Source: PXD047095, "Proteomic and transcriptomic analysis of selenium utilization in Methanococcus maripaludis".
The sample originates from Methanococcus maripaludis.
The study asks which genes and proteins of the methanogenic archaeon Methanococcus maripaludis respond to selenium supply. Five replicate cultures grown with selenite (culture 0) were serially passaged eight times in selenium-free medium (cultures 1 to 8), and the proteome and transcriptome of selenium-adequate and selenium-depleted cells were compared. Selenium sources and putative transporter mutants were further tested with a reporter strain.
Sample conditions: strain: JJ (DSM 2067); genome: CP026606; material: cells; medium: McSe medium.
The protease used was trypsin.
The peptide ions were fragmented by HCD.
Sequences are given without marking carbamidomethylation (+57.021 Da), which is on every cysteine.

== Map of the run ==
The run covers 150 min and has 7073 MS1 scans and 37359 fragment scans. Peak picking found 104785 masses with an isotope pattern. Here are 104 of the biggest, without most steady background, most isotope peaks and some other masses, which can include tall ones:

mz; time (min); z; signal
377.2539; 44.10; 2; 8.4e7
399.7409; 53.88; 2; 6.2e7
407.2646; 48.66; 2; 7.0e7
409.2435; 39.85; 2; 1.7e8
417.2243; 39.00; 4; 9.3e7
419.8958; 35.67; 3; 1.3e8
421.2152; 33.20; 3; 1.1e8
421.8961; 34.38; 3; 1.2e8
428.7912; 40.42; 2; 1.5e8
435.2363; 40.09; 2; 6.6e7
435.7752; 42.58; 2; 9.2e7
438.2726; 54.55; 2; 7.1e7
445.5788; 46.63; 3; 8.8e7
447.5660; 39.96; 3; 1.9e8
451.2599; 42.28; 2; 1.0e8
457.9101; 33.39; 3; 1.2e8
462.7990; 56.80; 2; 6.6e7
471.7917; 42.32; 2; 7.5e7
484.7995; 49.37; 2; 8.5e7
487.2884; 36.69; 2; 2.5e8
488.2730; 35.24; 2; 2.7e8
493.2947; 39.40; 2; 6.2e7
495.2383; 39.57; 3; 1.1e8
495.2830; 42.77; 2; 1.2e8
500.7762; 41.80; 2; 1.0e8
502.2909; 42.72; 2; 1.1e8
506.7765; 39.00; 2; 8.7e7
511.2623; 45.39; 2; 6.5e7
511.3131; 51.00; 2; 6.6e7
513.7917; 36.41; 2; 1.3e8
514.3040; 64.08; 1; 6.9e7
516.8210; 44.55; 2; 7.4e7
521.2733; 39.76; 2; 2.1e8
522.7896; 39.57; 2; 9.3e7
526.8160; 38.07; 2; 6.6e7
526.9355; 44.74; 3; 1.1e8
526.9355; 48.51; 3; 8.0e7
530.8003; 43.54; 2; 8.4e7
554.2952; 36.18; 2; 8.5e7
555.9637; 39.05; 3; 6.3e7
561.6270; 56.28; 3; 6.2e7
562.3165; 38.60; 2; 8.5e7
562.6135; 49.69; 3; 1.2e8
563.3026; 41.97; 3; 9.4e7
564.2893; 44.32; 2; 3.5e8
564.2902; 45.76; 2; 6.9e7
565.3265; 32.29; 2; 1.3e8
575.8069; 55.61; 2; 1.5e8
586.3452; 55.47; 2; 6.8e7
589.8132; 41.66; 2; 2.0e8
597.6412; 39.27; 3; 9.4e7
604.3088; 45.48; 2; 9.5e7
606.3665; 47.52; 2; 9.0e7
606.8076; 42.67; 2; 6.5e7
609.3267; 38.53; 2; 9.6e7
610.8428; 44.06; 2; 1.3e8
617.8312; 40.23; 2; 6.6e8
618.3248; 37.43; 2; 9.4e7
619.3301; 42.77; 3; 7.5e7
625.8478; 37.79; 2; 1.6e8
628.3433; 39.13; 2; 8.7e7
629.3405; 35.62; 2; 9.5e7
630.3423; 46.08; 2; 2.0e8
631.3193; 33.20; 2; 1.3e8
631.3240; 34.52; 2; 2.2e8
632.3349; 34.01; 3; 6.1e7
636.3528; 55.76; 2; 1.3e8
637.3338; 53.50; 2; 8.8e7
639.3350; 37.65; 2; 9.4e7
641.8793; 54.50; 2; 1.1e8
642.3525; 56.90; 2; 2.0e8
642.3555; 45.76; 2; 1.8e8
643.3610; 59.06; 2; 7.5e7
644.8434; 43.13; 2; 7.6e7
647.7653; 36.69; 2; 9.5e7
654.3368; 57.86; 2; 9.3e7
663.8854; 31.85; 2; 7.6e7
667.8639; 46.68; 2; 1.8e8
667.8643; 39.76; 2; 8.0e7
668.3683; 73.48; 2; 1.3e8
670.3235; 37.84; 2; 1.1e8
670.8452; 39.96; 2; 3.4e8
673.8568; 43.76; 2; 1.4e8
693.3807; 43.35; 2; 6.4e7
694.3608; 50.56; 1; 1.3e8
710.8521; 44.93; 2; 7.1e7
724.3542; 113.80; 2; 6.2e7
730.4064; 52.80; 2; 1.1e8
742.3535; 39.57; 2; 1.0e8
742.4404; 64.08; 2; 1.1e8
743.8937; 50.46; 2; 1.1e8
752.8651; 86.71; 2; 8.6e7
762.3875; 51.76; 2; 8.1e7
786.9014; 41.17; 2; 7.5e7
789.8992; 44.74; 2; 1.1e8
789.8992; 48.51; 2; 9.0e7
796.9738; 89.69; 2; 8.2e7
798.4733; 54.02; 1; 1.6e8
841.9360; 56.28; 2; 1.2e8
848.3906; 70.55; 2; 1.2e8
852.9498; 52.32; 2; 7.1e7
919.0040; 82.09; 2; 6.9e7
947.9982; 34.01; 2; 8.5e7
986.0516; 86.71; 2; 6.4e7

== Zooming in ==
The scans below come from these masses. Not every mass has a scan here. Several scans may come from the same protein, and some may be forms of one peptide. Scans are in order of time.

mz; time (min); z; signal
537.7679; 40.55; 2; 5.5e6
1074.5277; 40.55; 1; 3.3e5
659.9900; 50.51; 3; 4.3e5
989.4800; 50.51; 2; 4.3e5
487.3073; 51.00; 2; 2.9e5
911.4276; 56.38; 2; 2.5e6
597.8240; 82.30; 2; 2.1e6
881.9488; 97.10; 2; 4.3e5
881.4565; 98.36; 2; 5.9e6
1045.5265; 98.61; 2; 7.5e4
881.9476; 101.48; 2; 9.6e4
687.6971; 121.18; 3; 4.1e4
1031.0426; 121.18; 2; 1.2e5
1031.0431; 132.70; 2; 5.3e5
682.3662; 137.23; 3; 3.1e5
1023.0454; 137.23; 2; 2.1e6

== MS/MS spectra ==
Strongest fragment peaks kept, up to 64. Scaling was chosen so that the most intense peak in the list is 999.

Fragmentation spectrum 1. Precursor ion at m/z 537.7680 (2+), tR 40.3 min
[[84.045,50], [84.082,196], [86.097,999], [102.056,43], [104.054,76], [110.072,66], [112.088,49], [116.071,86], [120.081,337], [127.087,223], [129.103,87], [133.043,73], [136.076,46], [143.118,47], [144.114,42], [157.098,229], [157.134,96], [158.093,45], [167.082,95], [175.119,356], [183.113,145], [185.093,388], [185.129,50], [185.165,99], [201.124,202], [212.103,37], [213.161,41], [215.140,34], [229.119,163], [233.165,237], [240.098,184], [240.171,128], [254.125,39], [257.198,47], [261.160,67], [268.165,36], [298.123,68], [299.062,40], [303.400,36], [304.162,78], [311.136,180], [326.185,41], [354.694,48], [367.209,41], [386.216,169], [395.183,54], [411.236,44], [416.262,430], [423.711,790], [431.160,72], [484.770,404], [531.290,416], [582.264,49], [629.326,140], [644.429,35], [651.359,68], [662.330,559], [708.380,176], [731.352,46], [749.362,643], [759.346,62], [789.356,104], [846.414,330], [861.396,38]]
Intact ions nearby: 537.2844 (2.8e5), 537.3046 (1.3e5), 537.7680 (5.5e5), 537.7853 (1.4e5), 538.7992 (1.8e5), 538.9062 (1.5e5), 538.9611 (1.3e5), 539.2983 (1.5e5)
Peak annotations:
* 86.097 = imm. L/I
* 423.711 = y8++
* 749.362 = y7+
* 662.330 = y6+
* 416.262 = y4+
* 531.290 = y5+
* 185.093 = internal PS
* 175.119 = y1+
* 846.414 = y8+
* 157.098 = internal PS-CO
* 201.124 = a2+
* 229.119 = b2+
* 157.134 = internal AI-CO
* 167.082 = internal PS-H2O
* 104.054 = imm. M
* 431.160 = internal DPSM
* 185.129 = internal AI
* 112.088 = imm. R-NH3
* 731.352 = y7-H2O+
* 158.093 = y1-NH3+
Candidate peptides:
- LDPSMDGAIR | secure

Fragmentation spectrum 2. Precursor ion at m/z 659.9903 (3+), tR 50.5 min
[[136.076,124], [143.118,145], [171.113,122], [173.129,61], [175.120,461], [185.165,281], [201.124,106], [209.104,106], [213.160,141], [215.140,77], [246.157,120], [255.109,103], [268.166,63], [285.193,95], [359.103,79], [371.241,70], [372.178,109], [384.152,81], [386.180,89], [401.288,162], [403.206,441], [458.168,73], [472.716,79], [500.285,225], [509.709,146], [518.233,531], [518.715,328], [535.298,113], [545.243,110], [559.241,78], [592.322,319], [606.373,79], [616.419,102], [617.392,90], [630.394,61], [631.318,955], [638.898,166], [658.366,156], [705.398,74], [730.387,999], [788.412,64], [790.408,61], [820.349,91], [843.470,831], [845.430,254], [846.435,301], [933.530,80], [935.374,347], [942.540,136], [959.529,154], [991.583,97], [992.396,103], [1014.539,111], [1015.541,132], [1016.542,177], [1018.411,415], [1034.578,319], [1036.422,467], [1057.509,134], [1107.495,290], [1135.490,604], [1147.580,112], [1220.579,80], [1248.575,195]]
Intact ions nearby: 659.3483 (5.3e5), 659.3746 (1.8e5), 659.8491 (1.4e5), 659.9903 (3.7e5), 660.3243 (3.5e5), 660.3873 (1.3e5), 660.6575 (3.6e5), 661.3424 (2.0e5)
Peak annotations:
* 730.387 = y6+
* 631.318 = y5+
* 843.470 = y7+
* 1135.490 = b9+
* 518.233 = y4+
* 1036.422 = b8+
* 175.120 = y1+
* 403.206 = y3+
* 1018.411 = b8-H2O+
* 935.374 = b7+
* 518.715 = b8++
* 1107.495 = a9+
* 185.165 = internal VI-CO
* 500.285 = b4+
* 1248.575 = b10+
* 509.709 = b8-H2O++
* 213.160 = internal VI
* 942.540 = y8+
* 201.124 = internal TV
* 820.349 = b6+
* 386.180 = y3-NH3+
* 1220.579 = a10+
* 559.241 = b9-H2O++
* 215.140 = internal LT
* 371.241 = b3+
* 173.129 = internal TV-CO
Candidate peptides:
- RLTECCDTVIVIDNNR | secure

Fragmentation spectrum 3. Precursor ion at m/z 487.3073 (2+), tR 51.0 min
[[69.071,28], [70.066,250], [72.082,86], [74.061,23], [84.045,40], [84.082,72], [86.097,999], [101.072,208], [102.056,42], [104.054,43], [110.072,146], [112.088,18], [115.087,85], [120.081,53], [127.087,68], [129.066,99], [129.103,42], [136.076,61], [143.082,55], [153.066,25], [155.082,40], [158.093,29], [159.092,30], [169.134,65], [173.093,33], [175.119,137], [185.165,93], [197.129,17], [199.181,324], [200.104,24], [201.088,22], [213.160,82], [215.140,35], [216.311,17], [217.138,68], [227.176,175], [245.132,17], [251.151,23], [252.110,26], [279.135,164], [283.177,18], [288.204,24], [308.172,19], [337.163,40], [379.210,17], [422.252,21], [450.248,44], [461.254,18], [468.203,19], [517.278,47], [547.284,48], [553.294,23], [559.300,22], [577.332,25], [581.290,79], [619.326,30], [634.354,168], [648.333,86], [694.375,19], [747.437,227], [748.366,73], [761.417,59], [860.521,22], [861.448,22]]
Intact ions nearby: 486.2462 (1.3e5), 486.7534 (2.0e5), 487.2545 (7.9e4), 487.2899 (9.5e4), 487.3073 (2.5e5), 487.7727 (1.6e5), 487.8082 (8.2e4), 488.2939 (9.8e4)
Peak annotations:
* 86.097 = imm. L/I
* 199.181 = a2+
* 747.437 = y7+
* 227.176 = b2+
* 634.354 = y6+
* 175.119 = y1+
* 215.140 = internal TL
* 158.093 = y1-NH3+
* 577.332 = y5+
* 74.061 = imm. T
* 860.521 = y8+
* 422.252 = y8-NH3++
* 112.088 = imm. R-NH3
* 197.129 = internal TL-H2O
Candidate peptides:
- ILIGSTLTR | secure

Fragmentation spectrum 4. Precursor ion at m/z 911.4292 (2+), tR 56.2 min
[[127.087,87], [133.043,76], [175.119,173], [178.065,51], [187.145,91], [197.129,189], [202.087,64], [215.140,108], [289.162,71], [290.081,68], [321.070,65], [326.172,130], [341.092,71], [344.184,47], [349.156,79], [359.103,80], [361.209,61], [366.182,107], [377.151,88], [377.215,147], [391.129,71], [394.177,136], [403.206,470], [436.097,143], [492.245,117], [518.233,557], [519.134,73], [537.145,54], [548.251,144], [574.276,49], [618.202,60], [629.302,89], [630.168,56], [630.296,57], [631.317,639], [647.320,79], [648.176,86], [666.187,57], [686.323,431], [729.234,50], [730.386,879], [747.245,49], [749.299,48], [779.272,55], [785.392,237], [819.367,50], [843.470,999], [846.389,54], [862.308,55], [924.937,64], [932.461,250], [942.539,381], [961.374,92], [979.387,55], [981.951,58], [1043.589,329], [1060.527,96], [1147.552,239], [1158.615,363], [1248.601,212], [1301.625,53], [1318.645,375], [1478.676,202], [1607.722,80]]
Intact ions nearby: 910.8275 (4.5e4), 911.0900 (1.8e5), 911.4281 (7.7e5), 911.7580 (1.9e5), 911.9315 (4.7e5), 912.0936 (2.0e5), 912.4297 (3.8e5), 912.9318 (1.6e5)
Compared with scan 2, the neutral mass is about 156.11 Da lighter. Recurring here: scan 2's y1+, y3+, y4+, y5+, y6+, y7+ and y8+. Moved by the same mass: that scan's b3+ to 215.140 (b2+ here), b4+ to 344.184 (b3+ here), b7+ to 779.272 (b6+ here), b9+ to 979.387 (b8+ here).
Peak annotations:
* 843.470 = y7+
* 730.386 = y6+
* 631.317 = y5+
* 518.233 = y4+
* 403.206 = y3+
* 942.539 = y8+
* 1318.645 = y11+
* 1158.615 = y10+
* 1043.589 = y9+
* 1478.676 = y12+
* 197.129 = b2-H2O+
* 175.119 = y1+
* 436.097 = internal CCD
* 326.172 = b3-H2O+
* 215.140 = b2+
* 961.374 = b8-H2O+
* 187.145 = a2+
* 1607.722 = y13+
* 133.043 = imm. C(cam)
* 289.162 = y2+
* 391.129 = internal TEC
* 290.081 = internal EC
* 321.070 = internal CC
* 779.272 = b6+
* 979.387 = b8+
* 862.308 = b7-H2O+
* 537.145 = internal CCDT
* 1301.625 = y11-NH3+
* 344.184 = b3+
Candidate peptides:
- LTECCDTVIVIDNNR | secure

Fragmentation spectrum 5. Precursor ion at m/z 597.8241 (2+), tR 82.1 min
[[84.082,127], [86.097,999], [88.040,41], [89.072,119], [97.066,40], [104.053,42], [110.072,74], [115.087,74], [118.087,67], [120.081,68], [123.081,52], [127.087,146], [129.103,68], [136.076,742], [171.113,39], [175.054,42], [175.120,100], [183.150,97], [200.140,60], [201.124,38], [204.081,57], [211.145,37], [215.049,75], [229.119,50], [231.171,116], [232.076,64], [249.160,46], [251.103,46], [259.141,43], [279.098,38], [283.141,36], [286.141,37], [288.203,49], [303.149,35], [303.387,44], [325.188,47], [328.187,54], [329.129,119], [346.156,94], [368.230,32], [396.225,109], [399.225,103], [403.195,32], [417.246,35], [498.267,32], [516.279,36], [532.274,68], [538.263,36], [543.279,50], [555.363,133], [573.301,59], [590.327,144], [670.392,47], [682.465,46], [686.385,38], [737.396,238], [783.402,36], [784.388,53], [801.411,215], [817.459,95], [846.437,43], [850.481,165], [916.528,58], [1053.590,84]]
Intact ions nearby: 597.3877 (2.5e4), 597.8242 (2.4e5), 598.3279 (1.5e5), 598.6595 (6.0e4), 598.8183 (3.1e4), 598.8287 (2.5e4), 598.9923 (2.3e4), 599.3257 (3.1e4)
Peak annotations:
* 86.097 = imm. L/I
* 136.076 = imm. Y
* 801.411 = b8+
* 231.171 = y2+
* 399.225 = internal LGID
* 118.087 = y1+
* 573.301 = b6+
* 784.388 = b8-NH3+
* 229.119 = internal ID
* 251.103 = internal DY-CO
* 259.141 = b2+
* 88.040 = imm. D
* 171.113 = internal LG
* 201.124 = internal SL
* 279.098 = internal DY
* 686.385 = b7+
* 286.141 = internal GID
* 783.402 = b8-H2O+
* 516.279 = b5+
* 403.195 = b4+
* 498.267 = b5-H2O+
Candidate peptides:
- SK(carb)GSLGIDYIV | uncertain
- (carb)-SKGSLGIDYIV | outside chance
Too few site-determining ions to place the modification firmly.

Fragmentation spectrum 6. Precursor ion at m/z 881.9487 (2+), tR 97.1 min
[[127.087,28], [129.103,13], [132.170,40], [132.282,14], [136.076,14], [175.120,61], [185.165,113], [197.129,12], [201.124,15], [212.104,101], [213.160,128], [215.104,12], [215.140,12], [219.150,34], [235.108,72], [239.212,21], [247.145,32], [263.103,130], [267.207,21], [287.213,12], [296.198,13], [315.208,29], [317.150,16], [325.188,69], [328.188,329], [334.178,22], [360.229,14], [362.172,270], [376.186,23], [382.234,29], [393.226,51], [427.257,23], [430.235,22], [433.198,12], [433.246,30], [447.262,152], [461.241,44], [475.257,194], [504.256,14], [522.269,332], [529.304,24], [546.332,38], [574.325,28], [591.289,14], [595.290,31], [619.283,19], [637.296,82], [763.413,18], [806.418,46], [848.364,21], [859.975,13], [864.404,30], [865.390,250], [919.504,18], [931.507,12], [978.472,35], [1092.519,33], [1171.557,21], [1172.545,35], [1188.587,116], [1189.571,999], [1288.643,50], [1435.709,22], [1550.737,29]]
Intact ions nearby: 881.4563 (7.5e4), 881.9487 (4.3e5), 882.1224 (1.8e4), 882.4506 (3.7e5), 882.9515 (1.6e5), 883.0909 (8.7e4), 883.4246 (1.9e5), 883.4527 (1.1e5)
Peak annotations:
* 1189.571 = y10+
* 522.269 = y4+
* 328.188 = b3+
* 362.172 = internal VDF
* 865.390 = y7+
* 475.257 = b4+
* 447.262 = a4+
* 263.103 = internal DF
* 213.160 = b2+
* 185.165 = a2+
* 212.104 = internal PN
* 637.296 = y5+
* 235.108 = internal DF-CO
* 325.188 = internal PNL
* 175.120 = y1+
* 393.226 = y3+
* 1288.643 = y11+
* 461.241 = internal VDFV
* 546.332 = a5+
* 978.472 = y8+
* 1172.545 = y10-NH3+
* 219.150 = internal FV-CO
* 1092.519 = y9+
* 247.145 = internal FV
* 595.290 = y10++
* 1550.737 = y13+
* 574.325 = b5+
* 1435.709 = y12+
* 1171.557 = y10-H2O+
* 848.364 = y7-NH3+
* 619.283 = y5-H2O+
* 504.256 = y4-H2O+
* 215.104 = internal VD
* 433.198 = y7++
* 197.129 = internal VP
Candidate peptides:
- LVDFVPNLPMN(deam)EAFR | secure

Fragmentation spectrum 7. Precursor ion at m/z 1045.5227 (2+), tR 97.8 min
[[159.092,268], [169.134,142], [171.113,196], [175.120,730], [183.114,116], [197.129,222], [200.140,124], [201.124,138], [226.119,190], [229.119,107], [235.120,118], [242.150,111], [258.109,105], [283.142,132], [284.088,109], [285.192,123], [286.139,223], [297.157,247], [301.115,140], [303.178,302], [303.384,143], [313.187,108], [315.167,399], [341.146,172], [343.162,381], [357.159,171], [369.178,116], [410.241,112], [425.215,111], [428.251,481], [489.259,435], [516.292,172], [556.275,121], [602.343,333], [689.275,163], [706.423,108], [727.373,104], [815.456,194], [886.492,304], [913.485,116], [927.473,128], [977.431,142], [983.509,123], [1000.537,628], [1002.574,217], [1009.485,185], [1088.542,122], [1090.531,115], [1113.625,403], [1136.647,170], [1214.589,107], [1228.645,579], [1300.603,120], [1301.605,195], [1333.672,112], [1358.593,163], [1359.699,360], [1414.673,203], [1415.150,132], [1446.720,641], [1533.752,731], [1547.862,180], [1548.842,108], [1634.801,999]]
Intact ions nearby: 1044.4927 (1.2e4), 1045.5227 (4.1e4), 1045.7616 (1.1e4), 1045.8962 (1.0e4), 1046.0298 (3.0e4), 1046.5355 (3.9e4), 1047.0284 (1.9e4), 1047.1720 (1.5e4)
Peak annotations:
* 1634.801 = y15+
* 1533.752 = y14+
* 175.120 = y1+
* 1446.720 = y13+
* 1000.537 = y9+
* 1228.645 = y11+
* 489.259 = y4+
* 1113.625 = y10+
* 315.167 = a4+
* 343.162 = b4+
* 1359.699 = y12+
* 602.343 = y5+
* 886.492 = y8+
* 303.178 = y3+
* 159.092 = imm. W
* 286.139 = b3+
* 171.113 = b2+
* 815.456 = y7+
* 977.431 = b10+
* 201.124 = internal DI-CO
* 983.509 = y9-NH3+
* 229.119 = internal DI
Candidate peptides:
- IGDGITSSMDINANVIWGAR | secure

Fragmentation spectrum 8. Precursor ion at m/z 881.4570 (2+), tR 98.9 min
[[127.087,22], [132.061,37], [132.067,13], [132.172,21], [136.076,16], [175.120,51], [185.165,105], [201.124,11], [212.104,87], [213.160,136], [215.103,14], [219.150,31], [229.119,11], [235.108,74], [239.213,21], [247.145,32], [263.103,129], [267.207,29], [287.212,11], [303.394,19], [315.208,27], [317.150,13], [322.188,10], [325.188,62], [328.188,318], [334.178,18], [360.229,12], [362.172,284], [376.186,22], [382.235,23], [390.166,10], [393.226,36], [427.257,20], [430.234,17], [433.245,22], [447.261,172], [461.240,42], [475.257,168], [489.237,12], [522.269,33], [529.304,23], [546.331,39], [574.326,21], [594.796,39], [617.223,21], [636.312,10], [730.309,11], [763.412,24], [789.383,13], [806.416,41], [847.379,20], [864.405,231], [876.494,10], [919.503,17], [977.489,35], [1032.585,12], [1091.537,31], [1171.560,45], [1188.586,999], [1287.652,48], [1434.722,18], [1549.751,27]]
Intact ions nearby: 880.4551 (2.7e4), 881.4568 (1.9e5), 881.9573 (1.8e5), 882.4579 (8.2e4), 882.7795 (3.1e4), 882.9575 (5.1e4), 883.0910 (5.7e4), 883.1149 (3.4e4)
Against scan 6, the neutral mass is about 0.98 Da lighter. The peaks in common include scan 6's b2+, b3+, b4+, b5+, y1+, y3+ and y4+. Shifted by that mass: scan 6's y5+ to 636.312, y7+ to 864.405, y8+ to 977.489, y9+ to 1091.537, y10+ to 1188.586.
Peak annotations:
* 1188.586 = y10+
* 328.188 = b3+
* 362.172 = internal VDF
* 864.405 = y7+
* 447.261 = a4+
* 475.257 = b4+
* 213.160 = b2+
* 263.103 = internal DF
* 185.165 = a2+
* 212.104 = internal PN
* 235.108 = internal DF-CO
* 325.188 = internal PNL
* 175.120 = y1+
* 1287.652 = y11+
* 1171.560 = y10-NH3+
* 461.240 = internal VDFV
* 546.331 = a5+
* 594.796 = y10++
* 393.226 = y3+
* 977.489 = y8+
* 522.269 = y4+
* 247.145 = internal FV
* 219.150 = internal FV-CO
* 1091.537 = y9+
* 1549.751 = y13+
* 574.326 = b5+
* 847.379 = y7-NH3+
* 1434.722 = y12+
* 215.103 = internal VD
* 636.312 = y5+
* 322.188 = y2+
Candidate peptides:
- LVDFVPNLPMNEAFR | secure

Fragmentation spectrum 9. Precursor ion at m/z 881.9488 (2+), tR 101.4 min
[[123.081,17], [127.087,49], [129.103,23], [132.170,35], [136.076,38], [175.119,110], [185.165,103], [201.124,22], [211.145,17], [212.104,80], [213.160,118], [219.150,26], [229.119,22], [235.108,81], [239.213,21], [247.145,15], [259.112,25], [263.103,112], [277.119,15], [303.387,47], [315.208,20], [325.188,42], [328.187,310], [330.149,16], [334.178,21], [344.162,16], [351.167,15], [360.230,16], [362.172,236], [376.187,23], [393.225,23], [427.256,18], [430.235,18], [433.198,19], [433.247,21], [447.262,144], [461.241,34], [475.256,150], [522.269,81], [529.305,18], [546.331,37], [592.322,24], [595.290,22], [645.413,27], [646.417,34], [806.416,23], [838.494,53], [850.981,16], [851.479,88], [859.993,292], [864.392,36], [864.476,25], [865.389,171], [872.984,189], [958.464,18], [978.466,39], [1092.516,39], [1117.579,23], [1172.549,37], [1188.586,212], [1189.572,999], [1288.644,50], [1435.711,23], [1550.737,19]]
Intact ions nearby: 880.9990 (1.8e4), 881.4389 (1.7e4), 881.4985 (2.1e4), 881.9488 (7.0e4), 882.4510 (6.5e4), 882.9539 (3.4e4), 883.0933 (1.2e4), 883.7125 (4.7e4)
Same precursor as scan 6, but 4 min later. The peaks in common include scan 6's y7++, y8+, y9+, y10+, y10++, y11+, y12+ and y13+.
Peak annotations:
* 1189.572 = y10+
* 328.187 = b3+
* 362.172 = internal VDF
* 865.389 = y7+
* 475.256 = b4+
* 447.262 = a4+
* 213.160 = b2+
* 263.103 = internal DF
* 175.119 = y1+
* 185.165 = a2+
* 235.108 = internal DF-CO
* 522.269 = y4+
* 212.104 = internal PN
* 1288.644 = y11+
* 325.188 = internal PNL
* 978.466 = y8+
* 1092.516 = y9+
* 1172.549 = y10-NH3+
* 461.241 = internal VDFV
* 219.150 = internal FV-CO
* 393.225 = y3+
* 1435.711 = y12+
* 595.290 = y10++
* 1550.737 = y13+
* 433.198 = y7++
* 211.145 = internal LP
* 247.145 = internal FV
Candidate peptides:
- LVDFVPNLPMN(deam)EAFR | probable

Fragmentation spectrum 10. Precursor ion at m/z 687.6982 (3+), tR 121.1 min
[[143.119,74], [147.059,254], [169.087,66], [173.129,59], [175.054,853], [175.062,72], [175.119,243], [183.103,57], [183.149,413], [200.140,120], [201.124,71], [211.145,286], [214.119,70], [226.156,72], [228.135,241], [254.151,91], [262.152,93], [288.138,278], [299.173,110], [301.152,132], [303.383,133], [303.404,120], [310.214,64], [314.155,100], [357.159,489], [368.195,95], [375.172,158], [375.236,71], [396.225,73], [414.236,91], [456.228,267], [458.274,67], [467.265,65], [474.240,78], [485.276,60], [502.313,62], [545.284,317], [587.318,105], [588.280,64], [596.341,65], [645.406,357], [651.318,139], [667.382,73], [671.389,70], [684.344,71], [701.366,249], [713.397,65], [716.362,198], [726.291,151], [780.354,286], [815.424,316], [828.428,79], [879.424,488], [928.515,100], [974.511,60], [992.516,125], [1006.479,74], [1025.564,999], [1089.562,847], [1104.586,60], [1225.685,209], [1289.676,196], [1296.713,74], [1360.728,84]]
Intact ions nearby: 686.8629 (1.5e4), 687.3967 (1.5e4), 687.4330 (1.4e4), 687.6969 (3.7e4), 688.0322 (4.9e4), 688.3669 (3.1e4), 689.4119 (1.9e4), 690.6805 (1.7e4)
Peak annotations:
* 1025.564 = y9-CH4SO+
* 175.054 = b1+
* 1089.562 = y9+
* 357.159 = b3-H2O+
* 879.424 = y7+
* 183.149 = internal LP-CO
* 545.284 = y9++
* 815.424 = y7-CH4SO+
* 211.145 = internal LP
* 780.354 = y6+
* 288.138 = b2+
* 456.228 = b4-H2O+
* 147.059 = a1+
* 701.366 = b6+
* 175.119 = y1+
* 228.135 = internal NL
* 1225.685 = y11-CH4SO+
* 716.362 = y6-CH4SO+
* 1289.676 = y11+
* 375.172 = b3+
* 651.318 = y5+
* 301.152 = internal SVN
* 992.516 = y8+
* 200.140 = internal NL-CO
* 299.173 = internal NLA
* 587.318 = y5-CH4SO+
* 928.515 = y8-CH4SO+
* 262.152 = y2+
* 414.236 = internal LSVN
* 1360.728 = y12+
* 474.240 = b4+
* 1296.713 = y12-CH4SO+
* 201.124 = internal LS
* 375.236 = y3+
* 684.344 = b6-NH3+
* 214.119 = internal VN
* 458.274 = y4-CH4SO+
* 588.280 = b5+
* 310.214 = internal PIV
* 974.511 = y8-H2O+
* 173.129 = internal LS-CO
Candidate peptides:
- (carb)-MLSVNLASLPIVEEM(ox)ISR | probable

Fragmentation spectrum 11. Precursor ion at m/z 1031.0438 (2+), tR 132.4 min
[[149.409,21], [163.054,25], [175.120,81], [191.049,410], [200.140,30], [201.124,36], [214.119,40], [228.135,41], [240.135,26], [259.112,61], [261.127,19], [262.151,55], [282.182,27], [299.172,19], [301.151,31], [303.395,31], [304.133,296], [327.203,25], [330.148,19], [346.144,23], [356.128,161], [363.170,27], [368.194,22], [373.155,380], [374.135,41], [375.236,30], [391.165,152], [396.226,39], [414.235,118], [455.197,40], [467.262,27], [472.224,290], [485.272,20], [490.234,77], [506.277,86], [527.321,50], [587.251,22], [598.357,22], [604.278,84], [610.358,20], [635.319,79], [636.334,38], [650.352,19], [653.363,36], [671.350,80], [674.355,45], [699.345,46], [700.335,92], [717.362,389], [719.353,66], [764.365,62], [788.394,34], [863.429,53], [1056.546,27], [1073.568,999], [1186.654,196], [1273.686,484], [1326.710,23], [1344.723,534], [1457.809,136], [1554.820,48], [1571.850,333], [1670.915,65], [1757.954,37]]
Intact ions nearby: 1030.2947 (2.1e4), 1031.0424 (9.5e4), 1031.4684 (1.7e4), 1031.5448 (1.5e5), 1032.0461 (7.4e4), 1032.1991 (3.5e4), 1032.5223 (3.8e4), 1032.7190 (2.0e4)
Same neutral mass as scan 10, at another charge, but 11 min later. A modification may sit on another residue here, which would move the fragments between the two sites. Shared peaks include scan 10's y1+, y2+ and y3+.
Peak annotations:
* 1073.568 = y9+
* 1344.723 = y12+
* 1273.686 = y11+
* 191.049 = b1+
* 717.362 = b6+
* 373.155 = b3-H2O+
* 1571.850 = y14+
* 304.133 = b2+
* 472.224 = b4-H2O+
* 1186.654 = y10+
* 391.165 = b3+
* 1457.809 = y13+
* 414.235 = internal LSVN
* 700.335 = b6-NH3+
* 506.277 = y4+
* 604.278 = b5+
* 175.120 = y1+
* 635.319 = y5+
* 490.234 = b4+
* 1670.915 = y15+
* 764.365 = y6+
* 262.151 = y2+
* 863.429 = y7+
* 1554.820 = y14-NH3+
* 699.345 = b6-H2O+
* 228.135 = internal NL
* 214.119 = internal VN
* 1757.954 = y16+
* 653.363 = b6-CH4SO+
* 201.124 = internal LS
* 788.394 = b7+
* 301.151 = internal SVN
* 375.236 = y3+
* 200.140 = internal NL-CO
* 363.170 = a3+
* 1056.546 = y9-NH3+
* 240.135 = b2-CH4SO+
* 163.054 = a1+
* 327.203 = internal VNL
* 1326.710 = y12-H2O+
* 587.251 = b5-NH3+
* 299.172 = internal NLA
Candidate peptides:
- (carb)-M(ox)LSVNLASLPIVEEMISR | probable

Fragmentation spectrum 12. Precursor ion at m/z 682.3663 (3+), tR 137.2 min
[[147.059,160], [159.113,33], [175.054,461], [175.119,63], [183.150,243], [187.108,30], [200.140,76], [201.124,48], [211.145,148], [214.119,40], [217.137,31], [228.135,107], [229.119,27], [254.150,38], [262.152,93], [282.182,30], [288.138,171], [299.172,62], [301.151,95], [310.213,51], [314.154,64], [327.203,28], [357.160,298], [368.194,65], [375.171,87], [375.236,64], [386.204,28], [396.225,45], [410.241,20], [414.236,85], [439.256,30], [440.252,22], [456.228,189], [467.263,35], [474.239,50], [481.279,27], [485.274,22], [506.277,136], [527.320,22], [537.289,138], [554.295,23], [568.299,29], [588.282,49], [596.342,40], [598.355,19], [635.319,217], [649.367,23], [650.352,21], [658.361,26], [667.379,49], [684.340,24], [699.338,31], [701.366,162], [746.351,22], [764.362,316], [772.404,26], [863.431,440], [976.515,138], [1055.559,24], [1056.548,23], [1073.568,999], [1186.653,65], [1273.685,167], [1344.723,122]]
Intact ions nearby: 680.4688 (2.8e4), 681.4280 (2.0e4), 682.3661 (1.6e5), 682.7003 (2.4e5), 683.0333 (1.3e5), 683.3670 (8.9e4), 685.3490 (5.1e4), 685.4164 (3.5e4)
Against scan 10, this peptide measures about 16.00 Da lighter. The peaks in common include that scan's b2+, b3+, b4+, b5+, b6+, y1+, y2+ and y3+. Shifted by that mass: that scan's y5+ to 635.319, y6+ to 764.362, y7+ to 863.431, y8+ to 976.515, y9+ to 1073.568.
Peak annotations:
* 1073.568 = y9+
* 175.054 = b1+
* 863.431 = y7+
* 764.362 = y6+
* 357.160 = b3-H2O+
* 183.150 = internal LP-CO
* 635.319 = y5+
* 456.228 = b4-H2O+
* 288.138 = b2+
* 1273.685 = y11+
* 701.366 = b6+
* 147.059 = a1+
* 211.145 = internal LP
* 537.289 = y9++
* 976.515 = y8+
* 506.277 = y4+
* 1344.723 = y12+
* 228.135 = internal NL
* 301.151 = internal SVN
* 262.152 = y2+
* 375.171 = b3+
* 414.236 = internal LSVN
* 200.140 = internal NL-CO
* 1186.653 = y10+
* 375.236 = y3+
* 175.119 = y1+
* 299.172 = internal NLA
* 310.213 = internal PIV
* 474.239 = b4+
* 588.282 = b5+
* 201.124 = internal LS
* 214.119 = internal VN
* 159.113 = internal SV-CO
* 699.338 = internal PIVEEM
* 187.108 = internal SV
* 439.256 = internal PIVE
* 568.299 = internal PIVEE
* 327.203 = internal VNL
* 386.204 = internal NLAS
* 229.119 = internal VE
* 772.404 = b7+
* 1055.559 = y9-H2O+
* 684.340 = b6-NH3+
* 1056.548 = y9-NH3+
* 746.351 = y6-H2O+
Candidate peptides:
- (carb)-MLSVNLASLPIVEEMISR | probable

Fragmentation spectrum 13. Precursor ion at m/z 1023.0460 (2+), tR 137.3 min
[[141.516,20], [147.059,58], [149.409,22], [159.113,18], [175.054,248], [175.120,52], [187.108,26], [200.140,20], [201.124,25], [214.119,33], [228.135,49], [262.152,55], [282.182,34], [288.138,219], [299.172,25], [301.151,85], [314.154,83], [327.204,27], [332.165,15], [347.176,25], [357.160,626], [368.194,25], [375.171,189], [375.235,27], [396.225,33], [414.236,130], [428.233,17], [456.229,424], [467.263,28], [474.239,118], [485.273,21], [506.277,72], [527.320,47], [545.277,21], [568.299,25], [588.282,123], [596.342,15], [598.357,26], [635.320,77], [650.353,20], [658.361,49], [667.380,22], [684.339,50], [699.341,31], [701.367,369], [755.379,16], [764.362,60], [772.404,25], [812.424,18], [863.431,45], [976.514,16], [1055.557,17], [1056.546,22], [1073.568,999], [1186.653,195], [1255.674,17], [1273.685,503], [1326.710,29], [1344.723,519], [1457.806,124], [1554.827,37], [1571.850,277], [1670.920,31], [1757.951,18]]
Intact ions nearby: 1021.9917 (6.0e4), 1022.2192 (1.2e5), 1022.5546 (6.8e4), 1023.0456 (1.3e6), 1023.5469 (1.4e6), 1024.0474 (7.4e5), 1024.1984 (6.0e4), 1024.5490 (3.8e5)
Same neutral mass as scan 12, at another charge and at about the same time. Shared peaks include scan 12's y5+, y6+, y7+, y8+, y9+, y10+, y11+ and y12+.
Peak annotations:
* 1073.568 = y9+
* 357.160 = b3-H2O+
* 1344.723 = y12+
* 1273.685 = y11+
* 456.229 = b4-H2O+
* 701.367 = b6+
* 1571.850 = y14+
* 175.054 = b1+
* 288.138 = b2+
* 1186.653 = y10+
* 375.171 = b3+
* 414.236 = internal LSVN
* 1457.806 = y13+
* 588.282 = b5+
* 474.239 = b4+
* 301.151 = internal SVN
* 314.154 = internal MIS-H2O
* 635.320 = y5+
* 506.277 = y4+
* 764.362 = y6+
* 147.059 = a1+
* 262.152 = y2+
* 175.120 = y1+
* 684.339 = b6-NH3+
* 228.135 = internal NL
* 863.431 = y7+
* 1554.827 = y14-NH3+
* 214.119 = internal VN
* 1670.920 = y15+
* 699.341 = internal PIVEEM
* 1326.710 = y12-H2O+
* 375.235 = y3+
* 327.204 = internal VNL
* 187.108 = internal SV
* 347.176 = a3+
* 772.404 = b7+
* 568.299 = internal PIVEE
* 299.172 = internal NLA
* 201.124 = internal LS
* 1056.546 = y9-NH3+
* 200.140 = internal NL-CO
* 159.113 = internal SV-CO
* 1757.951 = y16+
* 1055.557 = y9-H2O+
* 1255.674 = y11-H2O+
* 976.514 = y8+
* 755.379 = b7-NH3+
* 332.165 = internal MIS
Candidate peptides:
- (carb)-MLSVNLASLPIVEEMISR | probable

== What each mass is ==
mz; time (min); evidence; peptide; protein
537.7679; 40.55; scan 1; LDPSMDGAIR; Cell division protein FtsZ (A0A2L1CBH9)
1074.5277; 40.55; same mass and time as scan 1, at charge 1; LDPSMDGAIR; Cell division protein FtsZ (A0A2L1CBH9)
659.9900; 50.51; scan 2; RLTECCDTVIVIDNNR; Cell division protein FtsZ (A0A2L1CBH9)
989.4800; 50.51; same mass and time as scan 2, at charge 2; RLTECCDTVIVIDNNR; Cell division protein FtsZ (A0A2L1CBH9)
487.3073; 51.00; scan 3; ILIGSTLTR; Cell division protein FtsZ (A0A2L1CBH9)
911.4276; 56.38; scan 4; LTECCDTVIVIDNNR; Cell division protein FtsZ (A0A2L1CBH9)
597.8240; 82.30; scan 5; SK(carb)GSLGIDYIV (uncertain); Cell division protein FtsZ (A0A2L1CBH9), if the peptide is right
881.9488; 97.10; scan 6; LVDFVPNLPMN(deam)EAFR; Cell division protein FtsZ (A0A2L1CBH9)
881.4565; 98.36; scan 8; LVDFVPNLPMNEAFR; Cell division protein FtsZ (A0A2L1CBH9)
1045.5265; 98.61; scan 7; IGDGITSSMDINANVIWGAR; Cell division protein FtsZ (A0A2L1CBH9)
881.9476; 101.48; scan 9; LVDFVPNLPMN(deam)EAFR; Cell division protein FtsZ (A0A2L1CBH9)
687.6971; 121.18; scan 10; (carb)-MLSVNLASLPIVEEM(ox)ISR; mch
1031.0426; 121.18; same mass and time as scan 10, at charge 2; (carb)-MLSVNLASLPIVEEM(ox)ISR; mch
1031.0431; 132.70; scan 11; (carb)-M(ox)LSVNLASLPIVEEMISR; mch
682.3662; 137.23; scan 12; (carb)-MLSVNLASLPIVEEMISR; mch
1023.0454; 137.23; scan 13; (carb)-MLSVNLASLPIVEEMISR; mch

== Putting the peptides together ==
- Scans 1, 2, 3, 4, 6, 7, 8 and 9: 6 peptides of Cell division protein FtsZ (ftsZ_1, A0A2L1CBH9). These scans cover residues 75-83, 168-198 and 295-324 of its 365 residues. Scan 5 may belong here too.